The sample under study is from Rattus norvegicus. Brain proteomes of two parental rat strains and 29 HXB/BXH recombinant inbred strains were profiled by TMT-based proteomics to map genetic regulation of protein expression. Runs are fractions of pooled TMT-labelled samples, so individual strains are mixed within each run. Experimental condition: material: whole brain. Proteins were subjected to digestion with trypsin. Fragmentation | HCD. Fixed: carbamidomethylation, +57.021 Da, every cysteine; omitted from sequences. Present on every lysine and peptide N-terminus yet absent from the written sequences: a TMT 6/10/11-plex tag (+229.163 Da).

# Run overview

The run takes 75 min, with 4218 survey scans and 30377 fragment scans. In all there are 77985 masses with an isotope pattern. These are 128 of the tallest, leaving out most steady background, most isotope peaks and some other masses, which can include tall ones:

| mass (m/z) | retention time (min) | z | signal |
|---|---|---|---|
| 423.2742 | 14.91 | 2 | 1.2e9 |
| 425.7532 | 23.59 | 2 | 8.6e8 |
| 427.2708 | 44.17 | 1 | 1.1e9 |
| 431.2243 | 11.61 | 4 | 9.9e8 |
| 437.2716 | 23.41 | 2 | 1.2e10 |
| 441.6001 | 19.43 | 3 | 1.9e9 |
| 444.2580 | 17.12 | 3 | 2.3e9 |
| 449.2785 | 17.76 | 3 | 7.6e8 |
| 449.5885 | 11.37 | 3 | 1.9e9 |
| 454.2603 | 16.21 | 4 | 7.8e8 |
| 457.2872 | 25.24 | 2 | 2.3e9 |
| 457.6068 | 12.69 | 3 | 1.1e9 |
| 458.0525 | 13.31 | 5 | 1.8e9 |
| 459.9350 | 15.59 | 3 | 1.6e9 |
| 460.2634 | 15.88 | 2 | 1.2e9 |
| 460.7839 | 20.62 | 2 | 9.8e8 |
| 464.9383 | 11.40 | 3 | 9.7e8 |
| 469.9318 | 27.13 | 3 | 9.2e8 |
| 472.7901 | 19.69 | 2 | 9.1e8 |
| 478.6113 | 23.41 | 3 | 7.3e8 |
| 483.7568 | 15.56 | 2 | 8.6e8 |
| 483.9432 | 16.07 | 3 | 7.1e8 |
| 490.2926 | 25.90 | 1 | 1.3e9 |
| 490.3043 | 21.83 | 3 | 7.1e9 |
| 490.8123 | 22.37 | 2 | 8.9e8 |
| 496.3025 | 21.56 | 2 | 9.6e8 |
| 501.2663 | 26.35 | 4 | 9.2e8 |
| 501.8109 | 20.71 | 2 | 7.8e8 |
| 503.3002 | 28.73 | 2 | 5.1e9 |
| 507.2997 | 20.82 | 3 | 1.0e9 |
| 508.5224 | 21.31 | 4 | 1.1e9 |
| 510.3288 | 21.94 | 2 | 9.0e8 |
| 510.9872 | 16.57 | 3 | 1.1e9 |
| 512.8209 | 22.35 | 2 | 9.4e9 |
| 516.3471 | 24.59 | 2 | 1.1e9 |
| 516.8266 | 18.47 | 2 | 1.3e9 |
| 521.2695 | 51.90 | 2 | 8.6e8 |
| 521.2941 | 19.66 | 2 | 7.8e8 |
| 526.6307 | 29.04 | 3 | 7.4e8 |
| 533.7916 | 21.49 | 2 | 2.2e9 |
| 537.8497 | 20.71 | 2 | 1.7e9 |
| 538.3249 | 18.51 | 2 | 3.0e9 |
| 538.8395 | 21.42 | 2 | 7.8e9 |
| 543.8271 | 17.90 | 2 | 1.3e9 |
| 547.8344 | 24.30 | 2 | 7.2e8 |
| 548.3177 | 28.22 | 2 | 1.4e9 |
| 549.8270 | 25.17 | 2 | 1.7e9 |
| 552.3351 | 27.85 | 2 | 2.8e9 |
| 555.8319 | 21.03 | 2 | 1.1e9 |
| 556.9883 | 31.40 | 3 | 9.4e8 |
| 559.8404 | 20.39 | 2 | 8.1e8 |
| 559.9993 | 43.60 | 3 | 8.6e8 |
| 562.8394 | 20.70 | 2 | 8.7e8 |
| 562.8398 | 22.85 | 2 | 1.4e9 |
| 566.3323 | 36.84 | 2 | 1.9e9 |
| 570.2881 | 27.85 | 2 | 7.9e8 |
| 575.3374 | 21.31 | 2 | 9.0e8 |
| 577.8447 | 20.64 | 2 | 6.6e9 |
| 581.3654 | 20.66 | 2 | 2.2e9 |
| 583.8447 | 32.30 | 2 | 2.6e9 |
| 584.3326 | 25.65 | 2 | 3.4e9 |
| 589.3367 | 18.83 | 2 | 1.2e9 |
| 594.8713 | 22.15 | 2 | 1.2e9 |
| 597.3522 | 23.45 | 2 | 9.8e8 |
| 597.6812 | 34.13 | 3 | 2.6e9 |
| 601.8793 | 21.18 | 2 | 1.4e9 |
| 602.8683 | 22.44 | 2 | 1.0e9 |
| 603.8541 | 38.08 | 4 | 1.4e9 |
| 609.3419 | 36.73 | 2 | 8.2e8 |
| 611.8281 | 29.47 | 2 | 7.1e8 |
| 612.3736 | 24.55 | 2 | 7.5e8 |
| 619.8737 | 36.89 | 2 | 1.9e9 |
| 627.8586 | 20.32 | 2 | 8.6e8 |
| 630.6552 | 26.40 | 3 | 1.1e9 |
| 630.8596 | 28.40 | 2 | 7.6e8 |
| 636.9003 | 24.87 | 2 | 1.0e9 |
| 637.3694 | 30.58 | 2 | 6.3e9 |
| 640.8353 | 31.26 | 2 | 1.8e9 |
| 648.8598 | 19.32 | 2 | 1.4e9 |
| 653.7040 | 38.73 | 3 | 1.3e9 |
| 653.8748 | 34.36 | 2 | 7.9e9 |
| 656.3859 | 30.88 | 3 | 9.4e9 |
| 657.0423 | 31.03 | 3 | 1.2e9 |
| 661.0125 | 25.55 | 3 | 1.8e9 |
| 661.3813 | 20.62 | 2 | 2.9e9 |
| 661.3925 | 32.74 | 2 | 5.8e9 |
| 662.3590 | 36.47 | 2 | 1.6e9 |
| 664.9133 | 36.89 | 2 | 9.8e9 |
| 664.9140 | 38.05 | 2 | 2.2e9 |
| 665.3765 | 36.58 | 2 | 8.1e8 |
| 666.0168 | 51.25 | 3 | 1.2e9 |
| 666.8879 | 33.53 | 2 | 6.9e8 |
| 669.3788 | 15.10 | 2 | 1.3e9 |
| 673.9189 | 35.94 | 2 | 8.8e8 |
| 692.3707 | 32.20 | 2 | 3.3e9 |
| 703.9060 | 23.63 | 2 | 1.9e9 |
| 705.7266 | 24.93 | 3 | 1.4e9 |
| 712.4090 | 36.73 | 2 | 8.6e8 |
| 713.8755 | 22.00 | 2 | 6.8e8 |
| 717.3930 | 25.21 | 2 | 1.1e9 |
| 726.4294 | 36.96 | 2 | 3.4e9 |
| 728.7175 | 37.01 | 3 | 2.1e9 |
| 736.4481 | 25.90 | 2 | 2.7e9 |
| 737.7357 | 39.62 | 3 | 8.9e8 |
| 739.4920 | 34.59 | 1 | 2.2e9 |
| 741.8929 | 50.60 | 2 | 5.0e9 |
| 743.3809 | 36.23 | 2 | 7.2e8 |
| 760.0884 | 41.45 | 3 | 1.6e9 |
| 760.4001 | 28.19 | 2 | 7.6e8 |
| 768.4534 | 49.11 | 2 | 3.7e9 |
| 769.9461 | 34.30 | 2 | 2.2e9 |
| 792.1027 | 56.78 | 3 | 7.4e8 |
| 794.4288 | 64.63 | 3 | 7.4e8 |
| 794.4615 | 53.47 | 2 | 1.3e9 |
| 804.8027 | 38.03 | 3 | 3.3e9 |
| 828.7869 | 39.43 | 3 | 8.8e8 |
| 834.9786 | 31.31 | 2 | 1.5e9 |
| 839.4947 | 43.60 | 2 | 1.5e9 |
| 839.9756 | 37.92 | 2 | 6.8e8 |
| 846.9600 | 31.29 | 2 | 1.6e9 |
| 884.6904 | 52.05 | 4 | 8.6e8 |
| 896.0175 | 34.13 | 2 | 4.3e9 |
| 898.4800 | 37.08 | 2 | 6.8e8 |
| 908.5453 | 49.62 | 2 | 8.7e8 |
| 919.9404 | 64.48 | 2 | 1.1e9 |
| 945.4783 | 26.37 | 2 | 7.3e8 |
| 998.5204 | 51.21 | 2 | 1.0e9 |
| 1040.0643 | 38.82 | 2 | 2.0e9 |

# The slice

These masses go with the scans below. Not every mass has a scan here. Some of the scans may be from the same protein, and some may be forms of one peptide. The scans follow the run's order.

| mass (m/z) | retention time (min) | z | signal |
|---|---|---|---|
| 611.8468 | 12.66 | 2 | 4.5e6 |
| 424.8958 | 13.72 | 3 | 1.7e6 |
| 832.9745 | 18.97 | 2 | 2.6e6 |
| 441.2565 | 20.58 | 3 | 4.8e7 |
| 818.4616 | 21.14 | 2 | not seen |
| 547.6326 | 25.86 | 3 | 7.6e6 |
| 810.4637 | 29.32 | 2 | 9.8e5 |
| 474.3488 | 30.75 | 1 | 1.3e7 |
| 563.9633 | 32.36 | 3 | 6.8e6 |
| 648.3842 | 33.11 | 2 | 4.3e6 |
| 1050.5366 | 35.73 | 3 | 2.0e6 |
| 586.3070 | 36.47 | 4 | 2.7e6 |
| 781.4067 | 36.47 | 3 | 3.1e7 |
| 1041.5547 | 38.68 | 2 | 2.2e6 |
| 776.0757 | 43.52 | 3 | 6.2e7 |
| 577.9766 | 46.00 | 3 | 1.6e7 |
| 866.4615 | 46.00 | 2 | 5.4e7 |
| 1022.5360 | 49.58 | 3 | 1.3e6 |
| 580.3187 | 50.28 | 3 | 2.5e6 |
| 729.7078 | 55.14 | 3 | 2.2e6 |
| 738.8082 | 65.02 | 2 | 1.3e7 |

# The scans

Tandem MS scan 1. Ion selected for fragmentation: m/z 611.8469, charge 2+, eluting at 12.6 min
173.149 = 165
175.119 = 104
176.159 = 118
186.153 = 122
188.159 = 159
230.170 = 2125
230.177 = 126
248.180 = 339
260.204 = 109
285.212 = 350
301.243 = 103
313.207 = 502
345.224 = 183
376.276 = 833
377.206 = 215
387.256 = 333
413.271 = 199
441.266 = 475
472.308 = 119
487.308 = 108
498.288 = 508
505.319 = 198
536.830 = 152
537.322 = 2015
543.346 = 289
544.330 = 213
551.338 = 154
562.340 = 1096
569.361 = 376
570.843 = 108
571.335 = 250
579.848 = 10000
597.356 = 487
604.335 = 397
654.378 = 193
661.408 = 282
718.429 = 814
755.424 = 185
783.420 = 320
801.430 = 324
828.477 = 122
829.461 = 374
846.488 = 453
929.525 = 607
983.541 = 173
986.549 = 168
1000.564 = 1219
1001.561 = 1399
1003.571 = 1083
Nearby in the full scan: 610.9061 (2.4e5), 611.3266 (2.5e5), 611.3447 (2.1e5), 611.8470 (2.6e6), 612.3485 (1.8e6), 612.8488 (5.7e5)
Fragment ions:
y_1+ 376.276
y_2+ 505.319
y_3+ 562.340
y_4+ 661.408
y_5+ 718.429
y_6+ 846.488
b_1+ 377.206
y_2-H2O+ 487.308
y_3-H2O+ 544.330
y_6-H2O+ 828.477
y_6-NH3+ 829.461
b_2-CH4SO+ 441.266
b_3-CH4SO+ 498.288
b_4-CH4SO+ 597.356
b_5-CH4SO+ 654.378
b_6-CH4SO+ 783.420
precursor-CH4SO++ 579.848
whole tag 230.170
Sequence: M[Oxidation]QGVGEK (prob. 99%)
From: Ubiquitin carboxyl-terminal hydrolase (Usp22, D3ZTX7)

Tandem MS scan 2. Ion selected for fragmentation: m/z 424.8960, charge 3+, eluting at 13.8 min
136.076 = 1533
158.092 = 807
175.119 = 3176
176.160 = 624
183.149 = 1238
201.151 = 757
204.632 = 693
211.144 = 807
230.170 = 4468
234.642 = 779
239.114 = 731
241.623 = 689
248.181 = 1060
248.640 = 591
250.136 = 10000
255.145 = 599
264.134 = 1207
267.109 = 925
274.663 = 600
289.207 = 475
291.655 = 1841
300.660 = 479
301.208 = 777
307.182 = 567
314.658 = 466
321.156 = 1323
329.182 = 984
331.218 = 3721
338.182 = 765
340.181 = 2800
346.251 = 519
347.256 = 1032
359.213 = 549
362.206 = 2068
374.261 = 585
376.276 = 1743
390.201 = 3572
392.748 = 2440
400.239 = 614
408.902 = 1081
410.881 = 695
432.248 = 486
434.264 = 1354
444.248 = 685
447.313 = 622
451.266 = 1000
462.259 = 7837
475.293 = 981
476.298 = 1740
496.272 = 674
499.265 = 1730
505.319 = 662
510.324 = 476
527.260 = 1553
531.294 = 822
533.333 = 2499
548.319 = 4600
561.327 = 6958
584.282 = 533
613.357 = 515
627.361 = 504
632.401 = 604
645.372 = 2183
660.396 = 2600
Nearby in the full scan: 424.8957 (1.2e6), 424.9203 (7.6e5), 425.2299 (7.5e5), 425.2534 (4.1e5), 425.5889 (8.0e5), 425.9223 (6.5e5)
Fragment ions:
y_1+ 175.119
y_2+ 338.182
y_3+ 451.266
y_4+ 548.319
y_4++ 274.663
y_5+ 645.372
b_1+ 390.201
b_2+ 527.260
b_2++ 264.134
b_3++ 314.658
y_1-NH3+ 158.092
y_2-NH3+ 321.156
y_4-NH3+ 531.294
a_1+ 362.206
a_2+ 499.265
Y immonium 136.076
whole tag 230.170
Sequence: CHTPPLYR (prob. 99%)
From: Large ribosomal subunit protein eL20 (Rpl18a, P62718)

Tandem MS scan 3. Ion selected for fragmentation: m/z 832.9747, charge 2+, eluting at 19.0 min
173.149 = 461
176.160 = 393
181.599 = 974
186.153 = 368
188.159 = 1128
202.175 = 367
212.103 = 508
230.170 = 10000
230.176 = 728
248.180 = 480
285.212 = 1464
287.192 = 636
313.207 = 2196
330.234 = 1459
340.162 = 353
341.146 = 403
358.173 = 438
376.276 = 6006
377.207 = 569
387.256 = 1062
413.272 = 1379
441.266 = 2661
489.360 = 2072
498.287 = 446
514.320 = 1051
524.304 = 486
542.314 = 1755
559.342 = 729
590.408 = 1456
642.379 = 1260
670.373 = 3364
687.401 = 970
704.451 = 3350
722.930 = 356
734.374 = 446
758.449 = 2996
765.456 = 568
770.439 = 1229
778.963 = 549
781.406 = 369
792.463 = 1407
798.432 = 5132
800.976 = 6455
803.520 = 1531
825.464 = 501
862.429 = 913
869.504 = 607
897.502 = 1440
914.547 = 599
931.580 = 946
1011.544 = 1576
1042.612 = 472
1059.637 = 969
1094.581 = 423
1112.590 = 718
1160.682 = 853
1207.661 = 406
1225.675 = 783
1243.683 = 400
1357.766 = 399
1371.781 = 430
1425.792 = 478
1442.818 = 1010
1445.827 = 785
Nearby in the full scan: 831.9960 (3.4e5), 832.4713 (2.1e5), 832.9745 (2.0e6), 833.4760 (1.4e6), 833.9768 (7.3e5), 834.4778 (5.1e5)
Fragment ions:
y_1+ 376.276
y_2+ 489.360
y_3+ 590.408
y_4+ 704.451
y_5+ 803.520
y_6+ 931.580
y_7+ 1059.637
y_8+ 1160.682
b_1+ 377.207
b_4+ 734.374
b_5+ 862.429
y_6-NH3+ 914.547
y_7-NH3+ 1042.612
b_2-CH4SO+ 441.266
b_3-CH4SO+ 542.314
b_4-CH4SO+ 670.373
b_5-CH4SO+ 798.432
b_6-CH4SO+ 897.502
b_7-CH4SO+ 1011.544
b_8-CH4SO+ 1112.590
b_9-CH4SO+ 1225.675
precursor-CH4SO++ 800.976
int(QTQ-H2O) 340.162
int(QTQ) 358.173
whole tag 230.170
Sequence: M[Oxidation]QTQQVNTLK (prob. 99%)
From: Rho-associated protein kinase 2 (Rock2, Q62868)

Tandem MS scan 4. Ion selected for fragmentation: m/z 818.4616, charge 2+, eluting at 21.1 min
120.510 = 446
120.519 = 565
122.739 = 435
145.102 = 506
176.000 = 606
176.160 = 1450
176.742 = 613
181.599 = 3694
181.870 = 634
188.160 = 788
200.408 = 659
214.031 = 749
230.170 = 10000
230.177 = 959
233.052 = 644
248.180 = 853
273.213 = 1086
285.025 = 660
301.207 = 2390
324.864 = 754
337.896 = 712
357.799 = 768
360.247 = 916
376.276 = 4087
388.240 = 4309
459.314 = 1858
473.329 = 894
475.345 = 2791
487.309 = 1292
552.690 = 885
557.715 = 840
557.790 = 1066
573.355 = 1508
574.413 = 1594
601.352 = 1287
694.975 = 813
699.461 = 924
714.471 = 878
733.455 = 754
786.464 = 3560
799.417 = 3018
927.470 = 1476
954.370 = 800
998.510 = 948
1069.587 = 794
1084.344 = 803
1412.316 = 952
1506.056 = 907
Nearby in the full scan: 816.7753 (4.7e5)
Fragment ions:
y_1+ 376.276
y_2+ 475.345
y_3+ 574.413
b_1+ 301.207
b_2+ 388.240
b_3+ 487.309
b_4+ 601.352
b_6-CH4SO+ 799.417
b_7-CH4SO+ 927.470
b_8-CH4SO+ 998.510
a_1+ 273.213
a_2+ 360.247
a_3+ 459.314
a_4+ 573.355
precursor-CH4SO++ 786.464
whole tag 230.170
Sequence: ASVNM[Oxidation]DQAVVK (prob. 99%)
From: Disks large-associated protein 1 (Dlgap1, P97836)

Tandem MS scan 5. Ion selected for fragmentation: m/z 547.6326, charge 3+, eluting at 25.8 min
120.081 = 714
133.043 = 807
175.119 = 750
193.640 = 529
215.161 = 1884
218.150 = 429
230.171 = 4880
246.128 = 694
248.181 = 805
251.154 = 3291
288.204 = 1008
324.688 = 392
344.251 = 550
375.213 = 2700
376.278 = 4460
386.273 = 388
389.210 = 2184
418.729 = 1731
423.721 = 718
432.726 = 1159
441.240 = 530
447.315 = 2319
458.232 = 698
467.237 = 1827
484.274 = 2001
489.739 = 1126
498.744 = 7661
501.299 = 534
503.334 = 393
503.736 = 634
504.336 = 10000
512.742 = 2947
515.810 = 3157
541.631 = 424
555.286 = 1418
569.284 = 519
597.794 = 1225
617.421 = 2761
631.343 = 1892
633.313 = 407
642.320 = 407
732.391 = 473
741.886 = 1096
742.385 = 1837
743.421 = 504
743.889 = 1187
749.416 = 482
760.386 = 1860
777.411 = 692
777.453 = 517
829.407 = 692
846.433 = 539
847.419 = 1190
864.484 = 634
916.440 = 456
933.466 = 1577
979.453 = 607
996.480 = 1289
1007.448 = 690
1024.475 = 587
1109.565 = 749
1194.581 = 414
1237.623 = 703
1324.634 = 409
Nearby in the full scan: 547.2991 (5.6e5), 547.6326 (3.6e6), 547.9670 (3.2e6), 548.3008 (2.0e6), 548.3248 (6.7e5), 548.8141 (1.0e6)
Fragment ions:
y_1+ 376.278
y_2+ 447.315
y_3+ 504.336
y_4+ 617.421
y_5+ 777.453
y_6+ 864.484
b_1+ 386.273
b_1++ 193.640
b_2+ 501.299
b_2++ 251.154
b_3++ 324.688
b_4+ 777.411
b_4++ 389.210
b_5++ 432.726
b_6+ 1024.475
b_6++ 512.742
b_7++ 569.284
b_8+ 1194.581
b_8++ 597.794
b_9++ 633.313
y_9-H2O+ 1237.623
b_2-NH3+ 484.274
b_3-NH3+ 631.343
b_4-NH3+ 760.386
b_5-H2O+ 846.433
b_5-NH3+ 847.419
b_5-H2O++ 423.721
b_6-NH3+ 1007.448
b_6-H2O++ 503.736
a_4+ 749.416
a_6+ 996.480
precursor-H2O+++ 541.631
F immonium 120.081
C(cam) immonium 133.043
whole tag 230.171
Sequence: RDFESCLGAK (prob. 99%)
From: Aconitase 1 (Aco1, A0A8I5ZLC2)

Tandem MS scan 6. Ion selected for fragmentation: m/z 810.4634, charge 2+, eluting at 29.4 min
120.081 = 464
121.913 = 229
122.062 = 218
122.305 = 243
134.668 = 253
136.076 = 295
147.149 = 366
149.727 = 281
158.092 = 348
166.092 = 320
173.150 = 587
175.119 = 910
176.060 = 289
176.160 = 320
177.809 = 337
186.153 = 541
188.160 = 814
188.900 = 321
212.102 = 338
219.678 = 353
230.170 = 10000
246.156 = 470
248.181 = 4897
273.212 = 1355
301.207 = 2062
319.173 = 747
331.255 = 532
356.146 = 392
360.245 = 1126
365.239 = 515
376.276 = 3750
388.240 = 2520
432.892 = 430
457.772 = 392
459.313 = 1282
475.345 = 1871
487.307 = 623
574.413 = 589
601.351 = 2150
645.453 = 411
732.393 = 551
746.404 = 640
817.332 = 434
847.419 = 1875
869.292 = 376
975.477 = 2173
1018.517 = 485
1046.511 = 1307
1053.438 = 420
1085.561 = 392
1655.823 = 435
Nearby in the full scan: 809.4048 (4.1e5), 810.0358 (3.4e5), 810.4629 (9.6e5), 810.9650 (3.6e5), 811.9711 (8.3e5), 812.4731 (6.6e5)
Against scan 4, this peptide measures about 16.00 Da lighter. Recurring here: that scan's b_1+, b_2+, b_3+, b_4+, y_1+, y_2+ and y_3+.
Fragment ions:
y_1+ 376.276
y_2+ 475.345
y_3+ 574.413
y_4+ 645.453
b_1+ 301.207
b_2+ 388.240
b_3+ 487.307
b_4+ 601.351
b_5+ 732.393
b_6+ 847.419
b_7+ 975.477
b_8+ 1046.511
a_1+ 273.212
a_2+ 360.245
a_3+ 459.313
a_8+ 1018.517
whole tag 230.170
Sequence: ASVNMDQAVVK (prob. 99%)
From: Disks large-associated protein 1 (Dlgap1, P97836)

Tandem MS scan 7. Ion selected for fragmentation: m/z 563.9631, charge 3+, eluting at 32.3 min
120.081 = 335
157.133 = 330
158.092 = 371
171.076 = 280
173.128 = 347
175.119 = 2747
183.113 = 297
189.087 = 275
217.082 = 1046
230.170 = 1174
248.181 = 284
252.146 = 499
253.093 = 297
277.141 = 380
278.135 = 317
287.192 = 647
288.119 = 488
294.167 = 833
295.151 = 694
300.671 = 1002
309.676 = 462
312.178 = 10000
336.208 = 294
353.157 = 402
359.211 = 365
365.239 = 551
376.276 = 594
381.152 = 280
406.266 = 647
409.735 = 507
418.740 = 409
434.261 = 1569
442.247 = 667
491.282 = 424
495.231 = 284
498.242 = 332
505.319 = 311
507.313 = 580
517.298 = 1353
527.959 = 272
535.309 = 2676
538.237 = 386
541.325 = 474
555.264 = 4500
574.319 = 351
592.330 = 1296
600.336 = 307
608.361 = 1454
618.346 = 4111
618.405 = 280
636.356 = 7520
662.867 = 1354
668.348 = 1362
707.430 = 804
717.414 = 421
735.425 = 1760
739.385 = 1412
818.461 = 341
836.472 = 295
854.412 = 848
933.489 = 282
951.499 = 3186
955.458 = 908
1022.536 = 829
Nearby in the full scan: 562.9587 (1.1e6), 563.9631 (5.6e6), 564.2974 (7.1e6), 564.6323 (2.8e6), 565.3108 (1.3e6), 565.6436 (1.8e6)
Fragment ions:
y_1+ 175.119
y_2+ 312.178
y_4+ 498.242
y_5+ 555.264
y_5++ 278.135
y_6+ 668.348
y_7+ 739.385
y_8+ 854.412
y_9+ 955.458
b_1+ 287.192
b_2+ 434.261
b_3+ 535.309
b_4+ 636.356
b_5+ 735.425
b_6+ 836.472
b_7+ 951.499
b_8+ 1022.536
y_1-NH3+ 158.092
y_2-H2O+ 294.167
y_2-NH3+ 295.151
y_5-NH3+ 538.237
b_3-H2O+ 517.298
b_4-H2O+ 618.346
b_5-H2O+ 717.414
b_6-H2O+ 818.461
b_7-H2O+ 933.489
a_2+ 406.266
a_3+ 507.313
a_4+ 608.361
a_5+ 707.430
int(TD-CO) 189.087
int(TD) 217.082
int(DH) 253.093
int(TDA) 288.119
int(GADH) 381.152
F immonium 120.081
whole tag 230.170
Sequence: GFTTVTDAIGADHR (prob. 99%)
From: Dihydroorotate dehydrogenase (quinone), mitochondrial (Dhodh, Q63707)

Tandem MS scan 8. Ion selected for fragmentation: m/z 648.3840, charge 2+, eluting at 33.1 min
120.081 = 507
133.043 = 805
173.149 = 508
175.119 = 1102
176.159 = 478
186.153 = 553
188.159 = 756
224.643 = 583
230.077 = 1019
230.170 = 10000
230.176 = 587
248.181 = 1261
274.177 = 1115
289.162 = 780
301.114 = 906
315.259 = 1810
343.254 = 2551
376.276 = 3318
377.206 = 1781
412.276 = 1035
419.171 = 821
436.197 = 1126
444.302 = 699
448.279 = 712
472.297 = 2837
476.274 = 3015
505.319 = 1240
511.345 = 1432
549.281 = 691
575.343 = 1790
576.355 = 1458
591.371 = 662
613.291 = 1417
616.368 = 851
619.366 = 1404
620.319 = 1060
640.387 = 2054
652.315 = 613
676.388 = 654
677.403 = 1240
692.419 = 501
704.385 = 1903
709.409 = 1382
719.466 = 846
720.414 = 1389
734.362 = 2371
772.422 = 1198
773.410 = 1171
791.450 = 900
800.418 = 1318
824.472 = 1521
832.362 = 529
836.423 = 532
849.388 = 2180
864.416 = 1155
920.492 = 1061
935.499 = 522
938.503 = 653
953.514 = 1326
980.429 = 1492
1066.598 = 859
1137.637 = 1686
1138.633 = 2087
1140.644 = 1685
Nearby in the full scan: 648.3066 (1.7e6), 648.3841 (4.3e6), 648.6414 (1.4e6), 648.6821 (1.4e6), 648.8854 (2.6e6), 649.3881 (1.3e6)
Fragment ions:
y_1+ 376.276
y_2+ 505.319
y_3+ 576.355
y_4+ 677.403
y_5+ 824.472
y_6+ 953.514
b_1+ 343.254
b_2+ 472.297
b_3+ 619.366
b_4+ 720.414
b_5+ 791.450
b_6+ 920.492
y_6-H2O+ 935.499
a_1+ 315.259
a_2+ 444.302
a_3+ 591.371
a_4+ 692.419
F immonium 120.081
whole tag 230.170
Sequence: LEFTAEK (prob. 99%)
From: Nuclear pore complex protein Nup50 (Nup50, O08587)

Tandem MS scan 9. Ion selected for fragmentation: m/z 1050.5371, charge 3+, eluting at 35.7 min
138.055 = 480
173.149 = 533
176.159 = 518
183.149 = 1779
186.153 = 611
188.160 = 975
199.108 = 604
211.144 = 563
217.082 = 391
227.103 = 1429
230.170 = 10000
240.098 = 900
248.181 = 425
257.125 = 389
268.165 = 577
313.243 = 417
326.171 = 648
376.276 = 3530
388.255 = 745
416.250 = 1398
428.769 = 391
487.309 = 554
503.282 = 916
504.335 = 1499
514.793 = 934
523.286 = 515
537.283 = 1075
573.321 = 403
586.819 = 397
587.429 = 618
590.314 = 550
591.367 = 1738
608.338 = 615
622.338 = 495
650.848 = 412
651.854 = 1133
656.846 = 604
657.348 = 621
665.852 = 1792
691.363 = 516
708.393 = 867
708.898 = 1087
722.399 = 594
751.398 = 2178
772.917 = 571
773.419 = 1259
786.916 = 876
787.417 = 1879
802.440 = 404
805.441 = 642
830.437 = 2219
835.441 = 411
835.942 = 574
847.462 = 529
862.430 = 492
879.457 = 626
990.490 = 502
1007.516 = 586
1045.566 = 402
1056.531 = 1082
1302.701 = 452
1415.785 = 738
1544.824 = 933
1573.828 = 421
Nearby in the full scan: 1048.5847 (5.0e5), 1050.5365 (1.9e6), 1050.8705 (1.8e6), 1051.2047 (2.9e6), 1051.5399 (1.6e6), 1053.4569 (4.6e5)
Fragment ions:
y_1+ 376.276
y_2+ 504.335
y_3+ 591.367
y_4+ 751.398
y_5+ 879.457
y_6+ 1007.516
b_1+ 416.250
b_2+ 503.282
b_3+ 590.314
b_4+ 691.363
b_5+ 847.462
b_7++ 537.283
b_8++ 586.819
b_9++ 622.338
b_10++ 665.852
b_11++ 722.399
b_12++ 786.916
b_13++ 835.441
y_2-NH3+ 487.309
y_5-NH3+ 862.430
y_6-NH3+ 990.490
b_5-NH3+ 830.437
b_7-NH3+ 1056.531
b_10-H2O++ 656.846
a_1+ 388.255
int(PL-CO) 183.149
int(PE-CO) 199.108
int(PL) 211.144
int(SE) 217.082
int(PE) 227.103
int(QQ) 257.125
int(PLG) 268.165
int(PEV) 326.171
whole tag 230.170
b_10-H2O++ isotope 657.348
b_13++ isotope 835.942
Sequence: WSSTRPEVASIEPLGSSEQQCSQK (prob. 99%)
From: Nuclear pore membrane glycoprotein 210 (Nup210, P11654)

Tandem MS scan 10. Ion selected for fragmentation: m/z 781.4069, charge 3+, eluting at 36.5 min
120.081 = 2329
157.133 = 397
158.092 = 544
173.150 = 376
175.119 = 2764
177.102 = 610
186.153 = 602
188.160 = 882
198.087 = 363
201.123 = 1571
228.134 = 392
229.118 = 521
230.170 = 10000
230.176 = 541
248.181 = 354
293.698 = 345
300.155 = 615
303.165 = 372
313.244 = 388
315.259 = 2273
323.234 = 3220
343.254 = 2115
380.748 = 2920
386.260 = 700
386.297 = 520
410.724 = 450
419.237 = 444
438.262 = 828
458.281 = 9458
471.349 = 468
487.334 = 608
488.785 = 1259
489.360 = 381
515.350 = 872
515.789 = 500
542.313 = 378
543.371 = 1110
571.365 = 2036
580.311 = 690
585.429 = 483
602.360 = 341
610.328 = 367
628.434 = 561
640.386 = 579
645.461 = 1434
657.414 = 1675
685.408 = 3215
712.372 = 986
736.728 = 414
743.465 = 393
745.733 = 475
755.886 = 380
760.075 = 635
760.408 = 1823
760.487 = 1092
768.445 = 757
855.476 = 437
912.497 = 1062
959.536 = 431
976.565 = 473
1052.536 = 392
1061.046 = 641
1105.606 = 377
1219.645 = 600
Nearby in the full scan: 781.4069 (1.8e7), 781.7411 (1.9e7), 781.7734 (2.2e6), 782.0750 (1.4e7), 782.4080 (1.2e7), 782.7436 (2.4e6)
Fragment ions:
y_1+ 175.119
y_3+ 645.461
y_3++ 323.234
y_4+ 760.487
y_4++ 380.748
y_5++ 438.262
y_6+ 976.565
y_6++ 488.785
y_7+ 1105.606
y_8+ 1219.645
y_8++ 610.328
y_10++ 712.372
y_11++ 755.886
b_1+ 343.254
b_2+ 458.281
b_3+ 571.365
b_4+ 685.408
y_1-NH3+ 158.092
y_2-NH3+ 515.350
y_3-NH3+ 628.434
y_4-NH3+ 743.465
y_6-NH3+ 959.536
b_5-CH4SO+ 768.445
b_6-CH4SO+ 855.476
b_7-CH4SO+ 912.497
a_1+ 315.259
a_3+ 543.371
a_4+ 657.414
precursor-CH4SO+++ 760.075
int(DI-CO) 201.123
int(IN) 228.134
int(DI) 229.118
int(LK) 471.349
F immonium 120.081
whole tag 230.170
Sequence: IDINM[Oxidation]SGFNETDDLKR (prob. 99%)
From: Plastin-3 (Pls3, Q63598)

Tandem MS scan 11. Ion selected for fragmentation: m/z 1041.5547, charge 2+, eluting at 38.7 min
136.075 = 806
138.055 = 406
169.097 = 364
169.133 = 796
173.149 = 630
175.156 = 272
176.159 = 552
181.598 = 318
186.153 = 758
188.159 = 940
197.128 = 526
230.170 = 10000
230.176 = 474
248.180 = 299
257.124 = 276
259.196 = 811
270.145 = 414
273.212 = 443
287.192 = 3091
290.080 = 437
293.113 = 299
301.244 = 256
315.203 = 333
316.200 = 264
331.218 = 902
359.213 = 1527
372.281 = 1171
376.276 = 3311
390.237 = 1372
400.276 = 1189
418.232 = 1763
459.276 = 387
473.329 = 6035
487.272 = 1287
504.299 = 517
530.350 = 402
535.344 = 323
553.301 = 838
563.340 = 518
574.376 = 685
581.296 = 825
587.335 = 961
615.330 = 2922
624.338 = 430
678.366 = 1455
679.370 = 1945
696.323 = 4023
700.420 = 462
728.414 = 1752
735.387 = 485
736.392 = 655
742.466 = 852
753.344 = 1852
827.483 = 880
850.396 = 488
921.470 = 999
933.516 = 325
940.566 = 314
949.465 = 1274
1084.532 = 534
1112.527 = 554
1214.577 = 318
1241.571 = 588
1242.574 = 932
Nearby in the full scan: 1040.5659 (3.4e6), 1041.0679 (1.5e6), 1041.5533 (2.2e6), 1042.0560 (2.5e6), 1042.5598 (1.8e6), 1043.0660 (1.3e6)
Fragment ions:
y_1+ 376.276
y_2+ 473.329
y_3+ 574.376
y_5+ 742.466
b_1+ 287.192
b_2+ 418.232
b_3+ 581.296
b_4+ 696.323
b_5+ 753.344
b_6+ 850.396
b_7+ 949.465
b_8+ 1112.527
b_9+ 1241.571
a_1+ 259.196
a_2+ 390.237
a_3+ 553.301
a_7+ 921.470
a_8+ 1084.532
int(PA) 169.097
int(PV-CO) 169.133
int(PV) 197.128
int(PAT) 270.145
int(YE) 293.113
Y immonium 136.075
whole tag 230.170
Sequence: GMYDGPVYEVPATPK (prob. 99%)
From: Dihydropyrimidinase-related protein 1 (Crmp1, Q62950)

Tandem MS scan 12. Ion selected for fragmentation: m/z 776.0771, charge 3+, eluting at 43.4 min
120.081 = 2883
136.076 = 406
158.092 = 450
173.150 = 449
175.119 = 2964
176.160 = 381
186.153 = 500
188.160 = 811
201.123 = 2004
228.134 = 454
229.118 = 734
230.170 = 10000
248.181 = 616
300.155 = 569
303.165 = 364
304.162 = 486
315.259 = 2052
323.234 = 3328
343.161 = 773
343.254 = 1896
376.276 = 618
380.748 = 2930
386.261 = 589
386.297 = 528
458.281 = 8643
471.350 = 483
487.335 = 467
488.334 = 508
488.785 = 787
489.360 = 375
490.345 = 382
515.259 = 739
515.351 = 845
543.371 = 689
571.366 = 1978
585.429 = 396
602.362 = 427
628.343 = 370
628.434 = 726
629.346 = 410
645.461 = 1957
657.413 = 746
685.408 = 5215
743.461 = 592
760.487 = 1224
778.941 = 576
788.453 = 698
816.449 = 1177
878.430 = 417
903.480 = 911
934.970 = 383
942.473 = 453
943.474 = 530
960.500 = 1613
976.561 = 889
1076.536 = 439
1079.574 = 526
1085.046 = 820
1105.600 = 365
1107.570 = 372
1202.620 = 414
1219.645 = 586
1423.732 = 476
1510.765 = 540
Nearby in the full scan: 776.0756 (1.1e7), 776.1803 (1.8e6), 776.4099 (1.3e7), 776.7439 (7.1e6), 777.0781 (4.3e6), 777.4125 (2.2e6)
Relative to scan 10, the neutral mass is about 15.99 Da lighter. The peaks in common include that scan's y_3+, y_3++, y_4+, y_4++, y_6+, y_6++, y_7+ and y_8+.
Fragment ions:
y_1+ 175.119
y_3+ 645.461
y_3++ 323.234
y_4+ 760.487
y_4++ 380.748
y_6+ 976.561
y_6++ 488.785
y_7+ 1105.600
y_8+ 1219.645
y_10+ 1423.732
y_11+ 1510.765
y_13++ 878.430
y_14++ 934.970
b_1+ 343.254
b_2+ 458.281
b_3+ 571.366
b_4+ 685.408
b_5+ 816.449
b_6+ 903.480
b_7+ 960.500
b_8+ 1107.570
y_1-NH3+ 158.092
y_2-NH3+ 515.351
y_3-NH3+ 628.434
y_4-NH3+ 743.461
y_8-NH3+ 1202.620
b_7-NH3+ 943.474
a_1+ 315.259
a_3+ 543.371
a_4+ 657.413
a_5+ 788.453
a_8+ 1079.574
int(DI-CO) 201.123
int(IN) 228.134
int(DI) 229.118
int(DIN) 343.161
int(LK) 471.350
F immonium 120.081
whole tag 230.170
Sequence: IDINMSGFNETDDLKR (prob. 99%)
From: Plastin-3 (Pls3, Q63598)

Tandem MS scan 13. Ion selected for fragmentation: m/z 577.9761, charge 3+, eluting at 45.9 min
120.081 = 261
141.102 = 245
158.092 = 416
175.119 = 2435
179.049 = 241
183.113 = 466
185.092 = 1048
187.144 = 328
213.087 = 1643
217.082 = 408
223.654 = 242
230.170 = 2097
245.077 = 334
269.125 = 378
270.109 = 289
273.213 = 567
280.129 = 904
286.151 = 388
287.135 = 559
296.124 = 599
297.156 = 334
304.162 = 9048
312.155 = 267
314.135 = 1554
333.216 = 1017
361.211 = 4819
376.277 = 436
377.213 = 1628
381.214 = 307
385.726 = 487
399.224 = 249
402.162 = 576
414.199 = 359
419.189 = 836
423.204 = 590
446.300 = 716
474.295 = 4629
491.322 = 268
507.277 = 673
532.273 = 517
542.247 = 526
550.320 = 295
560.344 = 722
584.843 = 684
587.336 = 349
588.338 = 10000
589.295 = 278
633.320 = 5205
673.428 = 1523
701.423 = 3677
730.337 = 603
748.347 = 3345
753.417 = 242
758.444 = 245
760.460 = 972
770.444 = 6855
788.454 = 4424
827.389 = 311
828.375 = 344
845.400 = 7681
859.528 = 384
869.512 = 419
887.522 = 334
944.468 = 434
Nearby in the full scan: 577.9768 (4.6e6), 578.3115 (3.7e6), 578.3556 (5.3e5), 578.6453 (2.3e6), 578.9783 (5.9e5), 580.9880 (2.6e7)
Fragment ions:
y_1+ 175.119
y_2+ 304.162
y_3+ 419.189
y_4+ 532.273
y_5+ 633.320
y_6+ 748.347
y_7+ 845.400
y_7++ 423.204
y_8+ 944.468
b_1+ 361.211
b_2+ 474.295
b_3+ 588.338
b_4+ 701.423
b_5+ 788.454
b_6+ 887.522
y_1-NH3+ 158.092
y_2-H2O+ 286.151
y_2-NH3+ 287.135
y_3-NH3+ 402.162
y_6-H2O+ 730.337
y_7-H2O+ 827.389
y_7-NH3+ 828.375
y_7-H2O++ 414.199
b_5-H2O+ 770.444
b_6-H2O+ 869.512
a_1+ 333.216
a_2+ 446.300
a_3+ 560.344
a_4+ 673.428
a_5+ 760.460
a_6+ 859.528
int(PD-CO) 185.092
int(PD) 213.087
int(DT) 217.082
int(DE) 245.077
int(PDT-H2O) 296.124
int(VPD) 312.155
int(PDT) 314.135
int(PDTID) 542.247
whole tag 230.170
Sequence: MINLSVPDTIDER (prob. 99%)
From: Plastin-3 (Pls3, Q63598)

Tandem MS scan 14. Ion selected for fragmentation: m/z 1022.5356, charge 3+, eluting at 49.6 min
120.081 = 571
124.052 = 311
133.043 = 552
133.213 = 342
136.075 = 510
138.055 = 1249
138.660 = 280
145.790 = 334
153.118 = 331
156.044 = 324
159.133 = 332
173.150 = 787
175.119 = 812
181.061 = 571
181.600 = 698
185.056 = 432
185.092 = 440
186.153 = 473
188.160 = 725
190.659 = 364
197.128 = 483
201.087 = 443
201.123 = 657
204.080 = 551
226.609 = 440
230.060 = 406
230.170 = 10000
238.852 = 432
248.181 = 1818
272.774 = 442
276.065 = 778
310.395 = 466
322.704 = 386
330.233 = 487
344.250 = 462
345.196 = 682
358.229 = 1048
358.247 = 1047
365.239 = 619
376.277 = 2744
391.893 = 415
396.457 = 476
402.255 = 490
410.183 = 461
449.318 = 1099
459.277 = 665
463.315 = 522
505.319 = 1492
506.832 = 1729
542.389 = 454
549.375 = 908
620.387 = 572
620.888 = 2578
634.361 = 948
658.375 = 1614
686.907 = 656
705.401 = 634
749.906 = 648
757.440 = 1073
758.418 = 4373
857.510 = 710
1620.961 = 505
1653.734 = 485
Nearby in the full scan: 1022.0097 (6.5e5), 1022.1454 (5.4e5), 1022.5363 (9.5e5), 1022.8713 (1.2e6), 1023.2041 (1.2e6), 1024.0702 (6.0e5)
Fragment ions:
y_1+ 376.277
y_2+ 505.319
y_3+ 634.361
y_4+ 705.401
b_1+ 358.229
b_2++ 358.247
b_4++ 463.315
b_5++ 506.832
b_7++ 620.888
b_9++ 758.418
b_9-NH3++ 749.906
a_1+ 330.233
C(cam) immonium 133.043
whole tag 230.170
Sequence: QKPISIDCDLLCACDLAEEK (prob. 99%)
From: Target of rapamycin complex 2 subunit MAPKAP1 (Mapkap1, Q6AYF1)

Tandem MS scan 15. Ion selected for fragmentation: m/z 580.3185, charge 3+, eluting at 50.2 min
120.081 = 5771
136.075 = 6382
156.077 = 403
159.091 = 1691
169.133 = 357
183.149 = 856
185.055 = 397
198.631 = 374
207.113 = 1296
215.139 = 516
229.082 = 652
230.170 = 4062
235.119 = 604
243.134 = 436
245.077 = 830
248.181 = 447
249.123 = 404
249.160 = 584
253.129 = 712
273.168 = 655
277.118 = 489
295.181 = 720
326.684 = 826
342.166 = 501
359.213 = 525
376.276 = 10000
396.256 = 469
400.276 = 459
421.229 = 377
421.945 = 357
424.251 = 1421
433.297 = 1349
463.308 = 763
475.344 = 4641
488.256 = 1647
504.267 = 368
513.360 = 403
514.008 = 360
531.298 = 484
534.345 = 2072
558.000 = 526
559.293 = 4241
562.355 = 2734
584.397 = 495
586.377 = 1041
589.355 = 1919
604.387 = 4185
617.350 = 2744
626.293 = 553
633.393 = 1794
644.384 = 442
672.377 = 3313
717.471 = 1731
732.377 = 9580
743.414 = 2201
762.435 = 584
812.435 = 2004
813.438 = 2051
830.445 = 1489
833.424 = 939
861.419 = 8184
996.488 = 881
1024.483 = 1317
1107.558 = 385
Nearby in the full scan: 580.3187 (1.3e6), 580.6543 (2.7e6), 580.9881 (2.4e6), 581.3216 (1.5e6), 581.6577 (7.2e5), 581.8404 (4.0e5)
Fragment ions:
y_1+ 376.276
y_2+ 562.355
y_3+ 633.393
y_4+ 762.435
b_1+ 359.213
b_2+ 488.256
b_3+ 559.293
b_4+ 672.377
b_5+ 743.414
b_6+ 830.445
y_2-NH3++ 273.168
y_9-H2O++ 617.350
b_6-H2O+ 812.435
a_3+ 531.298
a_4+ 644.384
F immonium 120.081
W immonium 159.091
whole tag 230.170
b_6-H2O+ isotope 813.438
Sequence: EEALASFEAWK (prob. 99%)
From: Microtubule-associated protein 9 (Map9, D3ZAG3)

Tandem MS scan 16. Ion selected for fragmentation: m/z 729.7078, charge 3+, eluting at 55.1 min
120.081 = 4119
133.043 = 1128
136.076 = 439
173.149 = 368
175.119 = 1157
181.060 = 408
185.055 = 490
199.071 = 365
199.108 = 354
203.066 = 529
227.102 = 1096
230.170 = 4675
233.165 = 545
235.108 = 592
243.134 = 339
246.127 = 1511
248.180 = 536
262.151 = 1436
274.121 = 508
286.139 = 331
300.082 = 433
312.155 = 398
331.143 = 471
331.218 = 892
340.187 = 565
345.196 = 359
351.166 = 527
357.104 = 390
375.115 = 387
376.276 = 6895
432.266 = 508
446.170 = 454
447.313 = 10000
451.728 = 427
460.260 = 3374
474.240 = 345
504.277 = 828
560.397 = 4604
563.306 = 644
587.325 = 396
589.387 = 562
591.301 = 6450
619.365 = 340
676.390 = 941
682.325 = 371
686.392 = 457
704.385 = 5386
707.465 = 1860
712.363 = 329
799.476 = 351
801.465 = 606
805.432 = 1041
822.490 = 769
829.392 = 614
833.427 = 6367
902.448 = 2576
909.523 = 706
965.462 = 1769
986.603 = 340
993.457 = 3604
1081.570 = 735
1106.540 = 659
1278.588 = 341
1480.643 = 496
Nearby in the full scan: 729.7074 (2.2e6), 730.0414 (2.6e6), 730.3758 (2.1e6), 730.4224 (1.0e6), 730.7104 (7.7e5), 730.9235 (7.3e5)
Fragment ions:
y_1+ 376.276
y_2+ 447.313
y_3+ 560.397
y_4+ 707.465
y_5+ 822.490
y_6+ 909.523
y_8+ 1081.570
b_1+ 331.218
b_2+ 460.260
b_3+ 591.301
b_4+ 704.385
b_5+ 833.427
b_6+ 993.457
b_7+ 1106.540
b_9+ 1278.588
b_11+ 1480.643
a_2+ 432.266
a_3+ 563.306
a_4+ 676.390
a_5+ 805.432
a_6+ 965.462
int(DS-H2O) 185.055
int(DS) 203.066
int(LE) 243.134
int(CL-CO) 246.127
int(CL) 274.121
int(LGD) 286.139
int(CLG) 331.143
int(GDSD) 375.115
int(CLGD) 446.170
F immonium 120.081
C(cam) immonium 133.043
whole tag 230.170
Sequence: TEMLECLGDSDFLAK (prob. 99%)
From: Mitoguardin 1 (Miga1, A0A0G2K2T2)
Looks chimeric with: EDLVLPEFLR [z=2] - y_1+ 175.119, b_2+ 474.240, b_3+ 587.325, b_4+ 686.392, b_5+ 799.476, y_8+ 986.603

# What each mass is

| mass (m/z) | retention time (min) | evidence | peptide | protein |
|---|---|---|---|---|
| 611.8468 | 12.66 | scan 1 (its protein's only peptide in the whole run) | M[Oxidation]QGVGEK | Usp22 (rests on one peptide) |
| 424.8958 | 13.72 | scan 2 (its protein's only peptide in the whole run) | CHTPPLYR | Rpl18a (rests on one peptide) |
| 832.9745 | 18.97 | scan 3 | M[Oxidation]QTQQVNTLK | Rock2 |
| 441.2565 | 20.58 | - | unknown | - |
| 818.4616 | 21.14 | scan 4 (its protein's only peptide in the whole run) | ASVNM[Oxidation]DQAVVK | Dlgap1 (rests on one peptide) |
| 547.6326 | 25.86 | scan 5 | RDFESCLGAK | Aco1 |
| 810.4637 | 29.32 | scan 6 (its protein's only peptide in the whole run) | ASVNMDQAVVK | Dlgap1 (rests on one peptide) |
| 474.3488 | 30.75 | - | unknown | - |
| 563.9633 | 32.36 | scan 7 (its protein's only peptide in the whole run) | GFTTVTDAIGADHR | Dhodh (rests on one peptide) |
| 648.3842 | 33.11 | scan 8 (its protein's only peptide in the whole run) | LEFTAEK | Nup50 (rests on one peptide) |
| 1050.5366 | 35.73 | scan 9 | WSSTRPEVASIEPLGSSEQQCSQK | Nup210 |
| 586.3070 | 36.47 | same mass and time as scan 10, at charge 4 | IDINM[Oxidation]SGFNETDDLKR | Pls3 |
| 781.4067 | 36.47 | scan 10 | IDINM[Oxidation]SGFNETDDLKR | Pls3 |
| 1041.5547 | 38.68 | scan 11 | GMYDGPVYEVPATPK | Crmp1 |
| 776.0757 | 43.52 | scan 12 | IDINMSGFNETDDLKR | Pls3 |
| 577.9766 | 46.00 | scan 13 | MINLSVPDTIDER | Pls3 |
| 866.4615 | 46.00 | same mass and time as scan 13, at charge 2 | MINLSVPDTIDER | Pls3 |
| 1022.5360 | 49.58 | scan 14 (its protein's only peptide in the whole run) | QKPISIDCDLLCACDLAEEK | Mapkap1 (rests on one peptide) |
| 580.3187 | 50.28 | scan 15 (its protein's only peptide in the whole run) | EEALASFEAWK | Map9 (rests on one peptide) |
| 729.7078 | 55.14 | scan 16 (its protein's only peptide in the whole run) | TEMLECLGDSDFLAK | Miga1 (rests on one peptide) |
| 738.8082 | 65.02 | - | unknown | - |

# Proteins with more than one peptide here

- Scans 10, 12 and 13: 2 peptides of Plastin-3 (Pls3, Q63598). These scans cover residues 169-181 and 321-336 of its 630 residues.